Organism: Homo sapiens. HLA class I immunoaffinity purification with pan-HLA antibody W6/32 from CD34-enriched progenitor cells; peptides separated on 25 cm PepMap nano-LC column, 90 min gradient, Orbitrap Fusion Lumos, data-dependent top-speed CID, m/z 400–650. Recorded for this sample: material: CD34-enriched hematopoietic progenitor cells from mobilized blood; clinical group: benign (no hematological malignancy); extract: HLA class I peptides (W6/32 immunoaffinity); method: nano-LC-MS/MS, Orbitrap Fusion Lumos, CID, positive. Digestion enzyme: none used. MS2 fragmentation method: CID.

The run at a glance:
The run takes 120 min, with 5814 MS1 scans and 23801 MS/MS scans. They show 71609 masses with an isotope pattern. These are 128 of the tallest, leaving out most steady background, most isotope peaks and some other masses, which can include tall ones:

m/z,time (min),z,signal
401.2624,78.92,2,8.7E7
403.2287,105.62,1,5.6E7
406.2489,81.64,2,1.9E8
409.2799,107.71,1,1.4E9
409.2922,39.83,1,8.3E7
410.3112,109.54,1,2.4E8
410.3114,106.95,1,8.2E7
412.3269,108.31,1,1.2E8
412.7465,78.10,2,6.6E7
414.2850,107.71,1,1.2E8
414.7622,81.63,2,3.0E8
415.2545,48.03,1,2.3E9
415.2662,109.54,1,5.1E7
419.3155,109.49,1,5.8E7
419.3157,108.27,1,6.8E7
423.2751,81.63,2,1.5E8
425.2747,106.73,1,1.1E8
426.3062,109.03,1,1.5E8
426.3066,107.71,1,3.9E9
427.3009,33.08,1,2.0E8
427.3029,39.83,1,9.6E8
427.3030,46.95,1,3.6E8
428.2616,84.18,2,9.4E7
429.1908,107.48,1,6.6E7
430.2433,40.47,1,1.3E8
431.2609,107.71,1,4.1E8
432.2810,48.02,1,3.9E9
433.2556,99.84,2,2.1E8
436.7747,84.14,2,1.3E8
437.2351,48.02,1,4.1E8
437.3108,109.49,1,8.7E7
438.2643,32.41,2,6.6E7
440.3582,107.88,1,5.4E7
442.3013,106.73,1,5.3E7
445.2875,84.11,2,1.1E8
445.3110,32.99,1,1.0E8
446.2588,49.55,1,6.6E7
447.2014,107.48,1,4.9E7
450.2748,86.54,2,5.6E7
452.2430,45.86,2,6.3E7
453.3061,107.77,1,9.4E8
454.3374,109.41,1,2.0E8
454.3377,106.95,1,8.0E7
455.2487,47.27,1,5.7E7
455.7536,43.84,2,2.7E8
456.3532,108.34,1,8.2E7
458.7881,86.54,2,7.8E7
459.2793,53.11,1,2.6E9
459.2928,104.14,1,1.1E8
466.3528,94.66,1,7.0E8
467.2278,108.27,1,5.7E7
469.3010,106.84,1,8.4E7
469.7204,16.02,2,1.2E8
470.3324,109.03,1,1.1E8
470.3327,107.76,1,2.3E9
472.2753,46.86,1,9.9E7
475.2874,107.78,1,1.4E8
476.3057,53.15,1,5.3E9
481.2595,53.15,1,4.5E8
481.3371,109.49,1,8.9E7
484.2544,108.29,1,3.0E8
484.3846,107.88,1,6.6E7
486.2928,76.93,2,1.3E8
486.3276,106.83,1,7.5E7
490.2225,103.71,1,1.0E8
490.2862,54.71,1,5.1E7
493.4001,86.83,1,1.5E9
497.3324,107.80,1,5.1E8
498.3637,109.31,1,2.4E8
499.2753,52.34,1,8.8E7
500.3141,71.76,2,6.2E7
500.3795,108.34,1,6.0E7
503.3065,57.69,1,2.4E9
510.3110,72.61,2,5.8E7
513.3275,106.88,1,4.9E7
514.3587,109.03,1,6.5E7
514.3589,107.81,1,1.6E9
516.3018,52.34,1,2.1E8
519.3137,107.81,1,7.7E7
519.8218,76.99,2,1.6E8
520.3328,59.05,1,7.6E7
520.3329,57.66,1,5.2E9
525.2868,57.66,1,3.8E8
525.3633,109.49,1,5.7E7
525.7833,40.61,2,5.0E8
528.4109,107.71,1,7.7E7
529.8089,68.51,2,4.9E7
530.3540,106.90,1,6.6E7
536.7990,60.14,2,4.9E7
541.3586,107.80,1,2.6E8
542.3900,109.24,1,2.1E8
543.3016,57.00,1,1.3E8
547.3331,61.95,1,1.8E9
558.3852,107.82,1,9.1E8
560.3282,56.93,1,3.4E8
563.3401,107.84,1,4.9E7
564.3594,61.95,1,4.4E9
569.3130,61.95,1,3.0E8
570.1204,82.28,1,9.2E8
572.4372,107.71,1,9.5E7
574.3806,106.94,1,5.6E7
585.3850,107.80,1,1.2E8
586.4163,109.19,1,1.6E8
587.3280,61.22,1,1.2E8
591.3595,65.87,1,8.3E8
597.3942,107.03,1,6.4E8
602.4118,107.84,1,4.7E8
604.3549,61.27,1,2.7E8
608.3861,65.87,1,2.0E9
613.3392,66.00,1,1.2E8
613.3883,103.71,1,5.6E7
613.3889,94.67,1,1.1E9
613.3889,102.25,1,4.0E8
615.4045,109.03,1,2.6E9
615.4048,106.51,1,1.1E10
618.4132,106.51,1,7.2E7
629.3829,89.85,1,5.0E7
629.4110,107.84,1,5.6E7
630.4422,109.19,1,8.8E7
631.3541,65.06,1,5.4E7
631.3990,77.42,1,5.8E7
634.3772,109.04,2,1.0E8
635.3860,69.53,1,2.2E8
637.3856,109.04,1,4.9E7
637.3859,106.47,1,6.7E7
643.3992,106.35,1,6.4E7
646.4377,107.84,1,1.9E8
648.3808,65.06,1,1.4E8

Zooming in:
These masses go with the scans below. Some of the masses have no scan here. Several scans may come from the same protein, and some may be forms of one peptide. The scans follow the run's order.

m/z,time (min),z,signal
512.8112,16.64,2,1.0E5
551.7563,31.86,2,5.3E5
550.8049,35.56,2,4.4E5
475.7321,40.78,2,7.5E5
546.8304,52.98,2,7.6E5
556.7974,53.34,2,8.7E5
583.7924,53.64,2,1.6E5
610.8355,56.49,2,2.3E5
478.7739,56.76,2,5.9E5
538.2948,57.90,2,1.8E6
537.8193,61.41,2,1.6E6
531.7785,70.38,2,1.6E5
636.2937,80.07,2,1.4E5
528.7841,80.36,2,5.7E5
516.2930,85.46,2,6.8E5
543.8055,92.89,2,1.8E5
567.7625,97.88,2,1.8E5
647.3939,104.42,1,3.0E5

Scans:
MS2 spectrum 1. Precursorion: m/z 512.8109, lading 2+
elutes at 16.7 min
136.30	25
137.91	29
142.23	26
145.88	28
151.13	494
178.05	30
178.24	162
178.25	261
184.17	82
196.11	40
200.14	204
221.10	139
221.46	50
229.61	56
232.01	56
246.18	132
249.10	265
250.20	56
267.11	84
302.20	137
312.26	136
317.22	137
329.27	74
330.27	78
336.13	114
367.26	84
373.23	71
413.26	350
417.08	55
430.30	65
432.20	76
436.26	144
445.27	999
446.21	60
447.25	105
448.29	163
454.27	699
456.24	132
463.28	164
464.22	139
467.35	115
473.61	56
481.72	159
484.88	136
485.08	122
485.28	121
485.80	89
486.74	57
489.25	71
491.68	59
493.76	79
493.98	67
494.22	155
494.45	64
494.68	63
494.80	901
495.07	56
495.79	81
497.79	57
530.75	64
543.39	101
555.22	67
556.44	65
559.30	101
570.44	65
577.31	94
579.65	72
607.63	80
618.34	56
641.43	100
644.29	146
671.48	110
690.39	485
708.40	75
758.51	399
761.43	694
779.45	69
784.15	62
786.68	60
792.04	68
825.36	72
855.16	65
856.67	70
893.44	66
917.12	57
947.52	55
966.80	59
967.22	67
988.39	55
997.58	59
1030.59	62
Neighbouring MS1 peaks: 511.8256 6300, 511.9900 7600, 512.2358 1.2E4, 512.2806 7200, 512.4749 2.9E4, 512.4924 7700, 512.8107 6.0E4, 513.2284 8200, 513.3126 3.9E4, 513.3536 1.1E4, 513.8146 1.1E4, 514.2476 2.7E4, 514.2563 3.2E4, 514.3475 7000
Fragment ions:
ion	m/z
y2	246.18
y3	317.22
y4	430.30
y5	543.39
y6	671.48
y7	758.51
y8^2+	448.29
b2	267.11
b6	708.40
b8^2+	454.27
b2-H2O	249.10
b3-H2O	336.13
b4-H2O	464.22
b5-H2O	577.31
b6-H2O	690.39
b7-H2O	761.43
b8-H2O^2+	445.27
Rank 1: EHSKLIAKV
Estimated confidence: 0.99

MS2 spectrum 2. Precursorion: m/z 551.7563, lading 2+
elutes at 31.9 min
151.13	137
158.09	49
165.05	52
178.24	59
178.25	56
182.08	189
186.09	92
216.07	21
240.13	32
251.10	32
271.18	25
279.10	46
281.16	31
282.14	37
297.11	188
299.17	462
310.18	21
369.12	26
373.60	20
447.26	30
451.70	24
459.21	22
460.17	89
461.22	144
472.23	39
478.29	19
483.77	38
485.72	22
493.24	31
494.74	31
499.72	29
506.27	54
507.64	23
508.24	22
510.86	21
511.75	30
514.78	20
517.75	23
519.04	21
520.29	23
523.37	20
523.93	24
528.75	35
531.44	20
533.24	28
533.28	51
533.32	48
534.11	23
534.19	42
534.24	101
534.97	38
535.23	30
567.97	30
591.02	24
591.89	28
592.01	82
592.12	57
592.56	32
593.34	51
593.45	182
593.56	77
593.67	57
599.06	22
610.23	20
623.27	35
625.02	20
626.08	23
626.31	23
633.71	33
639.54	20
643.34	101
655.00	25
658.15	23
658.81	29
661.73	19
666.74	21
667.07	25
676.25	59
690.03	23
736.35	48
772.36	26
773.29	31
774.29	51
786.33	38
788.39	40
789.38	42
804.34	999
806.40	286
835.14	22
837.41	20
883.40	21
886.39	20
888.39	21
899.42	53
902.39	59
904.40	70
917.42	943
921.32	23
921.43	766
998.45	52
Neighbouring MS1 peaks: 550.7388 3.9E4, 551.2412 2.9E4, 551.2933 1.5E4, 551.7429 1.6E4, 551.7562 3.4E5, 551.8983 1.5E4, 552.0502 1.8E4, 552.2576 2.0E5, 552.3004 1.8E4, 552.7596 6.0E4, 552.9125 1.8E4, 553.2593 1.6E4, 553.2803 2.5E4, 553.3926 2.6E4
Fragment ions:
ion	m/z
y1	182.08
y2	297.11
y3	460.17
y5	676.25
y6	804.34
y7	917.42
y7^2+	459.21
y8^2+	494.74
b2	186.09
b3	299.17
b6	643.34
b7	806.40
b8	921.43
b8^2+	461.22
y2-H2O	279.10
y6-H2O	786.33
y7-H2O	899.42
b3-H2O	281.16
b3-NH3	282.14
b6-NH3	626.31
b7-H2O	788.39
b7-NH3	789.38
b8-NH3	904.40
a2	158.09
a3	271.18
internal-SY	251.10
internal-KESY	508.24
Rank 1: NAIKESYDY
Estimated confidence: 0.99

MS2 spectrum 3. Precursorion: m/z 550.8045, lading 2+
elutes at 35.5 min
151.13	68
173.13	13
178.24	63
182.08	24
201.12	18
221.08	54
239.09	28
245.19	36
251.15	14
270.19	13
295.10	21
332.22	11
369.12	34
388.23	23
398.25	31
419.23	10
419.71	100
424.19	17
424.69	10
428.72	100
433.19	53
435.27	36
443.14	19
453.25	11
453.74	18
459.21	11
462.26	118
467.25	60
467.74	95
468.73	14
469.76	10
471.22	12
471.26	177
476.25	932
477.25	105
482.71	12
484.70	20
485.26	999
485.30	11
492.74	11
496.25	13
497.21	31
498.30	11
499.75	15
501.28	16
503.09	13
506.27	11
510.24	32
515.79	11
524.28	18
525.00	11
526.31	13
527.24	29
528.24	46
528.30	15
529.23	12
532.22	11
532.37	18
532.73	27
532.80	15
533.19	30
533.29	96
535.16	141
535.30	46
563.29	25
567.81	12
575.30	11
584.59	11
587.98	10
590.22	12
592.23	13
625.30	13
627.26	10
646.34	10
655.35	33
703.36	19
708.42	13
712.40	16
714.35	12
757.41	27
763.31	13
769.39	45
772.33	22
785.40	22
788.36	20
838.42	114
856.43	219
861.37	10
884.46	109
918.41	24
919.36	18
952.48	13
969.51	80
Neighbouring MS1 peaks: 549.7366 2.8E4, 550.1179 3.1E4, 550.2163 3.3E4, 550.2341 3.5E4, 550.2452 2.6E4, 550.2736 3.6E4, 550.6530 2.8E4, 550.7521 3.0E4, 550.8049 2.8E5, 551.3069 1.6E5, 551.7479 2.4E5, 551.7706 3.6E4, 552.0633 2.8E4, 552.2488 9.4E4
Fragment ions:
ion	m/z
y2	245.19
y3	332.22
y5	575.30
y6	703.36
b2	270.19
b3	398.25
b4	526.31
b5	655.35
b6	769.39
b7	856.43
b7^2+	428.72
b8	969.51
b8^2+	485.26
b7-H2O	838.42
b7-H2O^2+	419.71
b8-NH3	952.48
b8-H2O^2+	476.25
internal-SI-CO	173.13
internal-SI	201.12
Rank 1: RLQQENSIL
Estimated confidence: 0.99

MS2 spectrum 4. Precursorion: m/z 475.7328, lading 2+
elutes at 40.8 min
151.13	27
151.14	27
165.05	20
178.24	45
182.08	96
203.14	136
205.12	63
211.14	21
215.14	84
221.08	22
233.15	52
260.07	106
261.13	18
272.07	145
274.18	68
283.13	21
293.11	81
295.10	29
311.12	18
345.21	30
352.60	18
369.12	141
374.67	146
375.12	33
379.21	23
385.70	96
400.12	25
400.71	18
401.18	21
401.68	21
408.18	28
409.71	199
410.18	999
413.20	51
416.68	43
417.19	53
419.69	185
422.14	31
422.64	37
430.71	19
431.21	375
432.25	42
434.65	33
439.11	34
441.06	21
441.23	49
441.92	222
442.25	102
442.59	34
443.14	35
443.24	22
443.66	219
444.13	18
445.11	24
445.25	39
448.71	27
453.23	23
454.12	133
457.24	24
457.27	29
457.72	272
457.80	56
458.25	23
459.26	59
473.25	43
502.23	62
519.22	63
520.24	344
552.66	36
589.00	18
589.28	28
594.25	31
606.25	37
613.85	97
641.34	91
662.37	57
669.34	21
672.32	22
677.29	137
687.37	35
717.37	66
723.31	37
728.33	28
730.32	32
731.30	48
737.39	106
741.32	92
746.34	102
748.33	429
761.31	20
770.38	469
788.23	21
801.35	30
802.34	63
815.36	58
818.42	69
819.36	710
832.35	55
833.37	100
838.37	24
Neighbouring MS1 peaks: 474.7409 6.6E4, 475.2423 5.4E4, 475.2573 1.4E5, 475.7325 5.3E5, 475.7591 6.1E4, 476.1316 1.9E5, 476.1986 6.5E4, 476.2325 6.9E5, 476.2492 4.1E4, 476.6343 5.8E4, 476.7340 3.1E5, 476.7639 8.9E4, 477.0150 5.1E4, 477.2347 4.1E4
Fragment ions:
ion	m/z
y2	203.14
y3	274.18
y4	345.21
y5	432.25
b4	519.22
b5	606.25
b6	677.29
b7	748.33
b8	819.36
b7-H2O	730.32
b7-NH3	731.30
b8-H2O	801.35
b8-NH3	802.34
Rank 1: FQNESAAAL
Estimated confidence: 0.99
Probably co-isolated: LPFSSHTY/2 at m/z 476.23, with y1 182.08, b2 211.14, y2 283.13, y5 594.25, b6 669.34, y6 741.32, b7 770.38, y7 838.37

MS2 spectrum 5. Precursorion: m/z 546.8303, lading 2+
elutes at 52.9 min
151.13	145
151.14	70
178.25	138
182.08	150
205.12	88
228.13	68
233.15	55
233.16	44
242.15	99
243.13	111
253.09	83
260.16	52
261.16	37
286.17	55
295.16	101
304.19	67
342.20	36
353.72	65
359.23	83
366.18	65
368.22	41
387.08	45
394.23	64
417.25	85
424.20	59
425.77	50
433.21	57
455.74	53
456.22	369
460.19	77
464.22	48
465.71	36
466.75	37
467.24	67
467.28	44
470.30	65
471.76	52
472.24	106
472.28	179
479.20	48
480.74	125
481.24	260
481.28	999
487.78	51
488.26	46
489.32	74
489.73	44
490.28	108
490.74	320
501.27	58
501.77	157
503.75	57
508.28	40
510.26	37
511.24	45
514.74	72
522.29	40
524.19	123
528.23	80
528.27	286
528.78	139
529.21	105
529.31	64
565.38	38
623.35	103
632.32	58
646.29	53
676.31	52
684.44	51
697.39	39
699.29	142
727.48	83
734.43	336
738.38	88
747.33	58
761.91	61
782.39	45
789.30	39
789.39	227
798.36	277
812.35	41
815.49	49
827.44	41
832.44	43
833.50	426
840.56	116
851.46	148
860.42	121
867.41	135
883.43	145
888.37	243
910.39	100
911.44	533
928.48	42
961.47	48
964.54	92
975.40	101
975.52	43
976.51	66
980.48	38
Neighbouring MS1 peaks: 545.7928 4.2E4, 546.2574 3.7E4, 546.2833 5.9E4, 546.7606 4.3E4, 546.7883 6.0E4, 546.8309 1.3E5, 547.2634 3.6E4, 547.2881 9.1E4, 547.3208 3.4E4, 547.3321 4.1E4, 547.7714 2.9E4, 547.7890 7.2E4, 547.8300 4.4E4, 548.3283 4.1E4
Fragment ions:
ion	m/z
y2	260.16
y3	359.23
y6	727.48
y7	840.56
y8^2+	489.32
b2	253.09
b3	366.18
b6	734.43
b7	833.50
b7^2+	417.25
b8^2+	481.28
y2-H2O	242.15
y2-NH3	243.13
y3-NH3	342.20
b7-H2O	815.49
b8-H2O^2+	472.28
Rank 1: DHIRVIVQL
Estimated confidence: 0.99

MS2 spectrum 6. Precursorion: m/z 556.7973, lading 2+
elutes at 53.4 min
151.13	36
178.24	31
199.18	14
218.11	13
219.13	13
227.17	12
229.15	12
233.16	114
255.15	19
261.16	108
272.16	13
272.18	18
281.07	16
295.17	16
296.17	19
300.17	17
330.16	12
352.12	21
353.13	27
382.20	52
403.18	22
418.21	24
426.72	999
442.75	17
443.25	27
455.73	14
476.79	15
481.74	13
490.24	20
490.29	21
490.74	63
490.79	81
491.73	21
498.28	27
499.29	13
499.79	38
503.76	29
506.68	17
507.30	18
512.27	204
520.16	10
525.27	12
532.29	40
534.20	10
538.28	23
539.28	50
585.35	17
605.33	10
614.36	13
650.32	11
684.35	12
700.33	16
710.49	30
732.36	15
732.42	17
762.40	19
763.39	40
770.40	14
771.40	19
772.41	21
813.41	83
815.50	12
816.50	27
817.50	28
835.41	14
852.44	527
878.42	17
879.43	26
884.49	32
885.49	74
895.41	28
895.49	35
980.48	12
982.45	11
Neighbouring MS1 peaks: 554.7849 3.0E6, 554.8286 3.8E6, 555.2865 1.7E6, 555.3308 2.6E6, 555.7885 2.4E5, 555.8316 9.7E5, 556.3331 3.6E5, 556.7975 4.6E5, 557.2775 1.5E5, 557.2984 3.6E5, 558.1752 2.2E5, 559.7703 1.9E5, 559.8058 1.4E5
Fragment ions:
ion	m/z
y2	218.11
y7	852.44
y7^2+	426.72
b2	261.16
b5	585.35
b6	732.42
b7	895.49
b8^2+	512.27
y7-NH3	835.41
y7-NH3^2+	418.21
b8-NH3^2+	503.76
a2	233.16
Rank 1: FLPARFYQA
Estimated confidence: 0.99

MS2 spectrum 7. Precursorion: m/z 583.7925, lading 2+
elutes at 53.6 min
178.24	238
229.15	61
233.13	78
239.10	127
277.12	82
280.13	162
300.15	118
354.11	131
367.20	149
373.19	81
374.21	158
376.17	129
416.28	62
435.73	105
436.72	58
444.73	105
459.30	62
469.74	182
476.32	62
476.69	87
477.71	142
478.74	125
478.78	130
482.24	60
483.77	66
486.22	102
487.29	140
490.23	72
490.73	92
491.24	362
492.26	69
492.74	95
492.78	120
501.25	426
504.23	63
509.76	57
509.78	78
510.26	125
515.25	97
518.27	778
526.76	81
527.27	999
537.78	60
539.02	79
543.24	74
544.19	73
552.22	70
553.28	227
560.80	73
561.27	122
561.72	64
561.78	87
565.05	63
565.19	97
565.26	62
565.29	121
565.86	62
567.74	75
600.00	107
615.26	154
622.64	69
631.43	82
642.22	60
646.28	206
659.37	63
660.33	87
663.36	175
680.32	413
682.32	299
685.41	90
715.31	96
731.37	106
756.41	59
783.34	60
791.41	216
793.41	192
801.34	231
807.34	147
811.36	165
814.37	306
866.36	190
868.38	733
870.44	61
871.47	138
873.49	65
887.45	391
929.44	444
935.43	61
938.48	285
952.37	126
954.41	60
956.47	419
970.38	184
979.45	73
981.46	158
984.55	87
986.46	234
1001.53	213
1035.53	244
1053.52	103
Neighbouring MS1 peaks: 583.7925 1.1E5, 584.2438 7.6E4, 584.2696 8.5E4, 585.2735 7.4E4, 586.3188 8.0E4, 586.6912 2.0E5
Fragment ions:
ion	m/z
y2	280.13
y6	663.36
y7	791.41
y8	938.48
y8^2+	469.74
y9	1035.53
y9^2+	518.27
b3	376.17
b4	504.23
b5	660.33
b6	731.37
b8	887.45
b9^2+	501.25
y5-NH3	490.23
y9-NH3^2+	509.76
b4-H2O	486.22
b8-NH3	870.44
b9-NH3^2+	492.74
internal-PFQ	373.19
Rank 1: MPFQRAGVNF
Estimated confidence: 0.99
Probably co-isolated: LPYIKQEEF/2 at m/z 583.81, with b3 374.21, b4 487.29, y5 680.32, y6 793.41, y7 956.47, b8 1001.53, y8 1053.52

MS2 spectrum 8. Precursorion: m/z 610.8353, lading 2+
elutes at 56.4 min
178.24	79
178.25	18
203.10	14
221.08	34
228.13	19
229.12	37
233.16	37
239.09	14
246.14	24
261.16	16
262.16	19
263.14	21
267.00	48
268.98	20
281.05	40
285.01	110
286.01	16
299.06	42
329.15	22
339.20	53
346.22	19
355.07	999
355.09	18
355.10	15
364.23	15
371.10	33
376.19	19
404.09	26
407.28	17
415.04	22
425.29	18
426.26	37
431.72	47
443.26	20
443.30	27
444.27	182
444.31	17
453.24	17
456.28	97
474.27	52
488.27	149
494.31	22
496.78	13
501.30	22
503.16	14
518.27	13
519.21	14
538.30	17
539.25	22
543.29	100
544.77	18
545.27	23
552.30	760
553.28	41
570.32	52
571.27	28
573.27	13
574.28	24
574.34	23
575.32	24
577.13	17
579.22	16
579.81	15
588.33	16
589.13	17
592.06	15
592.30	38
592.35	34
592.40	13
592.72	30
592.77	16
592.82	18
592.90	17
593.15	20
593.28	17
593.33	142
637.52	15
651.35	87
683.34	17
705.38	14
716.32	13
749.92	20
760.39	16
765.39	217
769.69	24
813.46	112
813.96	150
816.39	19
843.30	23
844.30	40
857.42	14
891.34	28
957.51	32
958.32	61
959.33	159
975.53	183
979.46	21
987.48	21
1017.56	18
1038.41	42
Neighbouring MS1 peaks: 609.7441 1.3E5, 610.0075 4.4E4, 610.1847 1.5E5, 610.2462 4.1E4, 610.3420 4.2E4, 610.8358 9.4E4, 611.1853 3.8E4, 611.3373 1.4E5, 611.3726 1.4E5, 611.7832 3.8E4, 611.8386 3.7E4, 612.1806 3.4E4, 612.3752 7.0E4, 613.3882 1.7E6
Fragment ions:
ion	m/z
y2	246.14
y4	456.28
y5	570.32
b3	364.23
b6	651.35
b7	765.39
b8^2+	431.72
b9	975.53
b9^2+	488.27
b10^2+	552.30
y2-H2O	228.13
y2-NH3	229.12
b3-H2O	346.22
b9-H2O	957.51
b10-H2O^2+	543.29
internal-PLQ	339.20
internal-NPLQ	453.24
Rank 1: HLLTGENPLQV
Estimated confidence: 0.99

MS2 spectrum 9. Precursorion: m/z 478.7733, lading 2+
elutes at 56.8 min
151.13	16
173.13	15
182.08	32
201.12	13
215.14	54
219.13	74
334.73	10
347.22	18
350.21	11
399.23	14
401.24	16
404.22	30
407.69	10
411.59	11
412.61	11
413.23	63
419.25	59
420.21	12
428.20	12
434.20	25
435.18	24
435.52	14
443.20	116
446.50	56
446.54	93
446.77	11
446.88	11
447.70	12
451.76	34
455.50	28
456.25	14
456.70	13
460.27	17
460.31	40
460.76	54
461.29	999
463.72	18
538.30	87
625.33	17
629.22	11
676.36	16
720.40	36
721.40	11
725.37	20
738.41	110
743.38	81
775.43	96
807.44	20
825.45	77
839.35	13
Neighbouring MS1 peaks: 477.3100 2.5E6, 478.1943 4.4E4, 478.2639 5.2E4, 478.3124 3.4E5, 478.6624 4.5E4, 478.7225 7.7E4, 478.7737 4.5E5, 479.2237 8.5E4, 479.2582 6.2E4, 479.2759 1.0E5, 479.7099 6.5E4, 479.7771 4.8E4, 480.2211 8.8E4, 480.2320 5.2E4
Fragment ions:
ion	m/z
y2	219.13
y4	419.25
b5	538.30
b6	625.33
b7	738.41
b8	825.45
b8^2+	413.23
y2-H2O	201.12
y4-H2O	401.24
b7-H2O	720.40
b8-H2O	807.44
b8-H2O^2+	404.22
Rank 1: SHTLVSLSL
Estimated confidence: 0.90
Close rivals: SSHLISLSL (0.10)
Different peptides fit this precursor.

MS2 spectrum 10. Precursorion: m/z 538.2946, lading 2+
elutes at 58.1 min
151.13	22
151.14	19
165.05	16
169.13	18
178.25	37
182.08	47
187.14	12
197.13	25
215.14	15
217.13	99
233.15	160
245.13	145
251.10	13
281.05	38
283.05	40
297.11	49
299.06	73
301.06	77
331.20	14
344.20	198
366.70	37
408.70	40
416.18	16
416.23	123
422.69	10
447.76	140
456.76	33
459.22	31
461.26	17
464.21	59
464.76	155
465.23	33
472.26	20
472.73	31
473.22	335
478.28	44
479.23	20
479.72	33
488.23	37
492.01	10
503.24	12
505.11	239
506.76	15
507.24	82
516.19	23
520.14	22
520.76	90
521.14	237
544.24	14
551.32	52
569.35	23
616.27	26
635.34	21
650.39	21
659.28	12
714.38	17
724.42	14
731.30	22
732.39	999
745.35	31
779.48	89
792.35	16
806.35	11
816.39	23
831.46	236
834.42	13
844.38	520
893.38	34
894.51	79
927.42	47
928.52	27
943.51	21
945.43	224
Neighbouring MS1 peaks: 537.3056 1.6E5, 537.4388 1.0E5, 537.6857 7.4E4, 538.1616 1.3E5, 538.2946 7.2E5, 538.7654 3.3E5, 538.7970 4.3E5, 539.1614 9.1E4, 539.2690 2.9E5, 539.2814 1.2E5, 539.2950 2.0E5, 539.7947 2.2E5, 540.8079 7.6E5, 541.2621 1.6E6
Fragment ions:
ion	m/z
y1	182.08
y2	297.11
y4	507.24
y5	635.34
y6	732.39
y6^2+	366.70
y7	831.46
y7^2+	416.23
y8	928.52
y8^2+	464.76
b2	245.13
b3	344.20
b5	569.35
b7	779.48
b8	894.51
b8^2+	447.76
y6-H2O	714.38
a2	217.13
internal-PV-CO	169.13
internal-PV	197.13
internal-PKPID	551.32
Rank 1: FPVPKPIDY
Estimated confidence: 0.99
Probably co-isolated: SHLDYDITL/2 at m/z 538.77, with y2 233.15, y4 461.26, b5 616.27, b6 731.30, b7 844.38, b8 945.43

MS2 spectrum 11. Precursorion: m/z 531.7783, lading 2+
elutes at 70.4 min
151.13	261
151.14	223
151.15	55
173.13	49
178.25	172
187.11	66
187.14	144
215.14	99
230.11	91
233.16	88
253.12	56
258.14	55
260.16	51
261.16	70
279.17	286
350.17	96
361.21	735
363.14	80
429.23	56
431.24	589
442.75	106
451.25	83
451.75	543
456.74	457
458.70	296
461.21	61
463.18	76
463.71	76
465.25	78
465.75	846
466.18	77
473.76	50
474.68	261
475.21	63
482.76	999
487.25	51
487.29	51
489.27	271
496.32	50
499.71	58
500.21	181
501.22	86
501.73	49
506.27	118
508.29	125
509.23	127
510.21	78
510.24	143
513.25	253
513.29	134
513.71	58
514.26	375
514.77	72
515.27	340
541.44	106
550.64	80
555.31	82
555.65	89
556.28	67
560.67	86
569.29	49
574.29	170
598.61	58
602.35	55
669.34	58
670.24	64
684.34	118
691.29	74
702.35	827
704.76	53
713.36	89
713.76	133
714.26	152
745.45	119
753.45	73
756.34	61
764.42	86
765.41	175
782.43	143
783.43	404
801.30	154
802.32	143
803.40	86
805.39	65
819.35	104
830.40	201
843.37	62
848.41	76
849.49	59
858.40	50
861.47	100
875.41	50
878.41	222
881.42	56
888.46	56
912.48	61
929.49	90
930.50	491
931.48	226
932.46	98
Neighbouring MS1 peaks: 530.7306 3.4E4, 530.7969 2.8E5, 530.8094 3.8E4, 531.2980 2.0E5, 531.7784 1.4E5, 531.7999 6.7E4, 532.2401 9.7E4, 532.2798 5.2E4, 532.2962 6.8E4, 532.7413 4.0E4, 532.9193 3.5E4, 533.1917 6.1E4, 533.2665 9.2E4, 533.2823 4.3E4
Fragment ions:
ion	m/z
y2	260.16
y3	361.21
y4	489.27
y5	602.35
y7	848.41
b2	215.14
b4	461.21
b5	574.29
b6	702.35
b7	803.40
y7-H2O	830.40
b5-H2O	556.28
b6-H2O	684.34
a2	187.14
Rank 1: TIMDLQTQL
Estimated confidence: 0.99

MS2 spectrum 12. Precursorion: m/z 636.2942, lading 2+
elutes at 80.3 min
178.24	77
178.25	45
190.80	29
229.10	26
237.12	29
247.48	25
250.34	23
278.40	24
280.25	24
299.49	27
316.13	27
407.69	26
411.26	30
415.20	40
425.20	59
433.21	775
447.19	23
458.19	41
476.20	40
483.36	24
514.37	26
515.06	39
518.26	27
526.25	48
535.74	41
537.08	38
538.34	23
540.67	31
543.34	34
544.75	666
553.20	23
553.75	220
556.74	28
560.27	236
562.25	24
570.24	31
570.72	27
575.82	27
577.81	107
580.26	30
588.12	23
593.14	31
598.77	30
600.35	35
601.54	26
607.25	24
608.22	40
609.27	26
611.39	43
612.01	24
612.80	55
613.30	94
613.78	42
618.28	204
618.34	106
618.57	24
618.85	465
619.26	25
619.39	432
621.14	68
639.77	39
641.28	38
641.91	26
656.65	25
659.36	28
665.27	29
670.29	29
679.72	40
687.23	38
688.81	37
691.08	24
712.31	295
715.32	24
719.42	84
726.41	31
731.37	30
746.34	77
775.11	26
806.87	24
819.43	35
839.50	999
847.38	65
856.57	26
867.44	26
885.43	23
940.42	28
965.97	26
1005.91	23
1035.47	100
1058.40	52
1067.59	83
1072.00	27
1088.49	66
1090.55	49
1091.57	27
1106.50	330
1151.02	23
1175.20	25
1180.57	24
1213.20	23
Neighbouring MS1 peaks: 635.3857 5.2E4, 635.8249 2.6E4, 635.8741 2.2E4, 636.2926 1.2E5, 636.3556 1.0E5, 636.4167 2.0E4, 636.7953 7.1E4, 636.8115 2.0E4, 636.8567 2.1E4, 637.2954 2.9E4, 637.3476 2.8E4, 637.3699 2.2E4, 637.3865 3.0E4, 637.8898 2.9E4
Fragment ions:
ion	m/z
y2	237.12
y4	425.20
y5	526.25
y6	641.28
y7	712.31
y9	940.42
b4	447.19
b5	560.27
b7	746.34
b8	847.38
b10	1035.47
b11	1106.50
b6-H2O	613.30
b11-H2O	1088.49
Rank 1: SPFDIADTSTAF
Estimated confidence: 0.99

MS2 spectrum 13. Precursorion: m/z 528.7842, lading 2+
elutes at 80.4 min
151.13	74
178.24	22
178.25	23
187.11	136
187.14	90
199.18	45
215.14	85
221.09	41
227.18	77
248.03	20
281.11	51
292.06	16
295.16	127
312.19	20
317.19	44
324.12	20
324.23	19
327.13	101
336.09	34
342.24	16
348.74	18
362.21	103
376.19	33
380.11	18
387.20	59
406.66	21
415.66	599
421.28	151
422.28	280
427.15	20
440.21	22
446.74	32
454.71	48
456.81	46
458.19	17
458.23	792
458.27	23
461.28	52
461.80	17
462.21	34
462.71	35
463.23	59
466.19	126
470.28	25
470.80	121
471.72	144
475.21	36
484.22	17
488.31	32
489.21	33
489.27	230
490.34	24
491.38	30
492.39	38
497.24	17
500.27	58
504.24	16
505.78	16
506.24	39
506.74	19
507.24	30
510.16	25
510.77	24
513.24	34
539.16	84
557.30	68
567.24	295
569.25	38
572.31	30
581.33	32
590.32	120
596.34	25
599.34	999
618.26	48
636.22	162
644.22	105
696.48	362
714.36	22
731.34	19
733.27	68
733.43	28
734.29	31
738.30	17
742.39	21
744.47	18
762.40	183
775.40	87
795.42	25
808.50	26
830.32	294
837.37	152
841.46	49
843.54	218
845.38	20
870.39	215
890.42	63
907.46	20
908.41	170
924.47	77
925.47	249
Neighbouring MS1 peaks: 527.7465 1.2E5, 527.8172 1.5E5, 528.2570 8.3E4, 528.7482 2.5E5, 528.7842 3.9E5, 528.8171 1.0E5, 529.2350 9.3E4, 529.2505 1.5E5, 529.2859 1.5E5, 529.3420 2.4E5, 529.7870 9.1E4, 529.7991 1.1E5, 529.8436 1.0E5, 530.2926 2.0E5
Fragment ions:
ion	m/z
y2	295.16
y3	458.23
y4	557.30
b2	227.18
b5	500.27
b6	599.34
b7	762.40
b8	925.47
y3-H2O	440.21
b6-H2O	581.33
b8-H2O	907.46
a2	199.18
internal-AVYY	497.24
Rank 1: LLDSAVYYL
Estimated confidence: 0.99
Probably co-isolated: LFDITGQDF/2 at m/z 528.26, with y2 281.11, b3 376.19, y4 466.19, b4 489.27, y5 567.24, b5 590.32, b7 775.40, b8 890.42

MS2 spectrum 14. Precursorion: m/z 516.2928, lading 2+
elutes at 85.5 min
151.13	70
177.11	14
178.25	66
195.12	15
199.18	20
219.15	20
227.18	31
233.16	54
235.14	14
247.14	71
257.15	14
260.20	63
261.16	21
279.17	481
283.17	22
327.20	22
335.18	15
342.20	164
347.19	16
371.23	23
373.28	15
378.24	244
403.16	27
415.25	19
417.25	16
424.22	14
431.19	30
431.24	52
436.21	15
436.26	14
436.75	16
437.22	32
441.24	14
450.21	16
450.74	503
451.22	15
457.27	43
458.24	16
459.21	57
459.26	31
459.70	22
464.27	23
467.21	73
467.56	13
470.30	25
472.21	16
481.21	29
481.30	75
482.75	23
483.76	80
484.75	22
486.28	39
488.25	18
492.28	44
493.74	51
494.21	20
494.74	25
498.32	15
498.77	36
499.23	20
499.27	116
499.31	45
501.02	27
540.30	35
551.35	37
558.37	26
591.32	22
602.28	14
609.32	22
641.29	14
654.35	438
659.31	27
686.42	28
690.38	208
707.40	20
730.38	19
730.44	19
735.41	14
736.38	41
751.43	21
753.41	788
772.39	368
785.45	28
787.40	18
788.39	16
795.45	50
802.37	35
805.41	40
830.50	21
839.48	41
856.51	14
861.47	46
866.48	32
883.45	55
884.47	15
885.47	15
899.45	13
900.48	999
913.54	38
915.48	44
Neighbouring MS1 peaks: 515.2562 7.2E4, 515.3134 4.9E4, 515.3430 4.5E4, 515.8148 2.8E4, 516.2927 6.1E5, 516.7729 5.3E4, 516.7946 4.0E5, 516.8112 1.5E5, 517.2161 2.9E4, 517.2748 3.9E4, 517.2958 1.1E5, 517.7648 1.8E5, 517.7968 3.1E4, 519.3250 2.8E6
Fragment ions:
ion	m/z
y2	279.17
y3	378.24
y4	492.28
y6	690.38
y7	805.41
b2	227.18
b3	342.20
b5	540.30
b6	654.35
b7	753.41
b8	900.48
y2-H2O	261.16
y7-H2O	787.40
b7-H2O	735.41
b7-NH3	736.38
b8-NH3	883.45
a2	199.18
internal-VF-CO	219.15
internal-VF	247.14
Rank 1: LLDPTNVFI
Estimated confidence: 0.99

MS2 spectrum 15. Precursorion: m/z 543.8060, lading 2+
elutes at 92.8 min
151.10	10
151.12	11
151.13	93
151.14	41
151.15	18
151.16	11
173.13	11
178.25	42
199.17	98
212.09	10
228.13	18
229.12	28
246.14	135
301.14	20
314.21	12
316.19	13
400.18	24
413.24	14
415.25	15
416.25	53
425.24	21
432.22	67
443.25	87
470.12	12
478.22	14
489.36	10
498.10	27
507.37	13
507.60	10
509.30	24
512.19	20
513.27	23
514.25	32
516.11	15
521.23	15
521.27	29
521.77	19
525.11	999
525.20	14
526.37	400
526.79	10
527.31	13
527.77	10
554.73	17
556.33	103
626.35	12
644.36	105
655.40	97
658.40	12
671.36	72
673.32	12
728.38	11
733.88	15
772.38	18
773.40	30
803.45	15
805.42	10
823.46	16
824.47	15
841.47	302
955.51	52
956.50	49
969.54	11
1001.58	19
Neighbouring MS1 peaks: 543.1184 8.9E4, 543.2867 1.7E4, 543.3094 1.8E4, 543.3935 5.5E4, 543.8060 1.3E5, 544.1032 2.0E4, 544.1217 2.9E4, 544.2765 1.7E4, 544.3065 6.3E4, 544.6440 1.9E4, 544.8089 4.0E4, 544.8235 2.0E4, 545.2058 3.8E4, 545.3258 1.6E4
Fragment ions:
ion	m/z
y2	246.14
y4	416.25
y6	644.36
y7	773.40
b3	314.21
b4	443.25
b5	556.33
b6	671.36
b7	728.38
b8	841.47
b9	955.51
y2-H2O	228.13
y2-NH3	229.12
y5-H2O	513.27
y5-NH3	514.25
y6-H2O	626.35
b4-H2O	425.24
b8-H2O	823.46
a2	173.13
a4	415.25
internal-DGIN	400.18
Rank 1: SLLELDGINL
Estimated confidence: 0.99

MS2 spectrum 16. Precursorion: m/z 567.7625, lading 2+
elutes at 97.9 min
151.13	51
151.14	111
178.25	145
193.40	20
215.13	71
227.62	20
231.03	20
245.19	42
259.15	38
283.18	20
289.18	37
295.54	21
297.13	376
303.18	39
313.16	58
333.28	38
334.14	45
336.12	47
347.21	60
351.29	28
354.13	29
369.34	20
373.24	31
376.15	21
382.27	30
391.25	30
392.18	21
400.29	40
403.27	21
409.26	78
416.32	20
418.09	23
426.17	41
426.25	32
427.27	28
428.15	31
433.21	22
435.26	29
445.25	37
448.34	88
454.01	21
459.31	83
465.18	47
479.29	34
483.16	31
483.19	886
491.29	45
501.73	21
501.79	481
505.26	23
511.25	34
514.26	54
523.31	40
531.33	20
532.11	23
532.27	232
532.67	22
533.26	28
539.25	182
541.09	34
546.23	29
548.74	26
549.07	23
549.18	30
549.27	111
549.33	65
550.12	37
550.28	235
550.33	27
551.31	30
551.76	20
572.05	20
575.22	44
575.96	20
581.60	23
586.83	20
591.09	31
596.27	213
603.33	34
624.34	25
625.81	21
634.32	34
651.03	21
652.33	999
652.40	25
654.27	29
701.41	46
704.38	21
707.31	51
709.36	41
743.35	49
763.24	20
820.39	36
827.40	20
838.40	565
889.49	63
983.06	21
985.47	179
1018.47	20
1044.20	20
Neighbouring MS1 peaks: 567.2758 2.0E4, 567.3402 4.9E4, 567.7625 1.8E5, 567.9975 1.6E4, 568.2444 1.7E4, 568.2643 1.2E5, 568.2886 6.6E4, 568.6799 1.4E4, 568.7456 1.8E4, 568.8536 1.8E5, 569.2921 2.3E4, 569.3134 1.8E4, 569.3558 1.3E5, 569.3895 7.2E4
Fragment ions:
ion	m/z
y2	297.13
y3	426.17
y4	483.19
y5	596.27
y6	743.35
b3	392.18
b4	539.25
b5	652.33
b6	709.36
b7	838.40
b8	985.47
y4-H2O	465.18
b5-H2O	634.32
b7-H2O	820.39
a4	511.25
a5	624.34
internal-GEF	334.14
internal-DFIG	433.21
Rank 1: IYDFIGEFM
Estimated confidence: 0.99

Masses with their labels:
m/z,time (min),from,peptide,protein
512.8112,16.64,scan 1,EHSKLIAKV,SMARCAL1
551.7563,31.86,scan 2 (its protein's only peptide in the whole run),NAIKESYDY,EED (rests on one peptide)
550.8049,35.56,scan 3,RLQQENSIL,RRBP1
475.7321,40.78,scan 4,FQNESAAAL,IPO9
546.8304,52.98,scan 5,DHIRVIVQL,ZER1
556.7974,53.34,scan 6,FLPARFYQA,AGPAT5
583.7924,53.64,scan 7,MPFQRAGVNF,SMARCAL1
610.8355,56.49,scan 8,HLLTGENPLQV,RPS5
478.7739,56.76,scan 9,SHTLVSLSL,ZER1
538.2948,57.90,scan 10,FPVPKPIDY,RIOK2
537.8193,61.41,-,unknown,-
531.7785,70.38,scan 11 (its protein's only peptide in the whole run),TIMDLQTQL,ERC1 (rests on one peptide)
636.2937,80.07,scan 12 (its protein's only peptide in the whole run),SPFDIADTSTAF,IFNGR2 (rests on one peptide)
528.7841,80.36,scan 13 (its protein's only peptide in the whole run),LLDSAVYYL,GNA15 (rests on one peptide)
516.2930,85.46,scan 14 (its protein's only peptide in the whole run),LLDPTNVFI,SFXN4 (rests on one peptide)
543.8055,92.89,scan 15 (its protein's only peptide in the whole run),SLLELDGINL,VWDE (rests on one peptide)
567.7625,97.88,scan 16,IYDFIGEFM,TMEM147
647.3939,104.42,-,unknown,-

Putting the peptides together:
- Scans 1 and 7: 2 peptides of SWI/SNF-related matrix-associated actin-dependent regulator of chromatin subfamily A-like protein 1 (SMARCAL1, Q9NZC9). These scans cover residues 378-386 and 437-446 of its 954 residues.
- Scans 5 and 9: 2 peptides of Protein zer-1 homolog (ZER1, Q7Z7L7). These scans cover residues 128-136 and 237-245 of its 766 residues.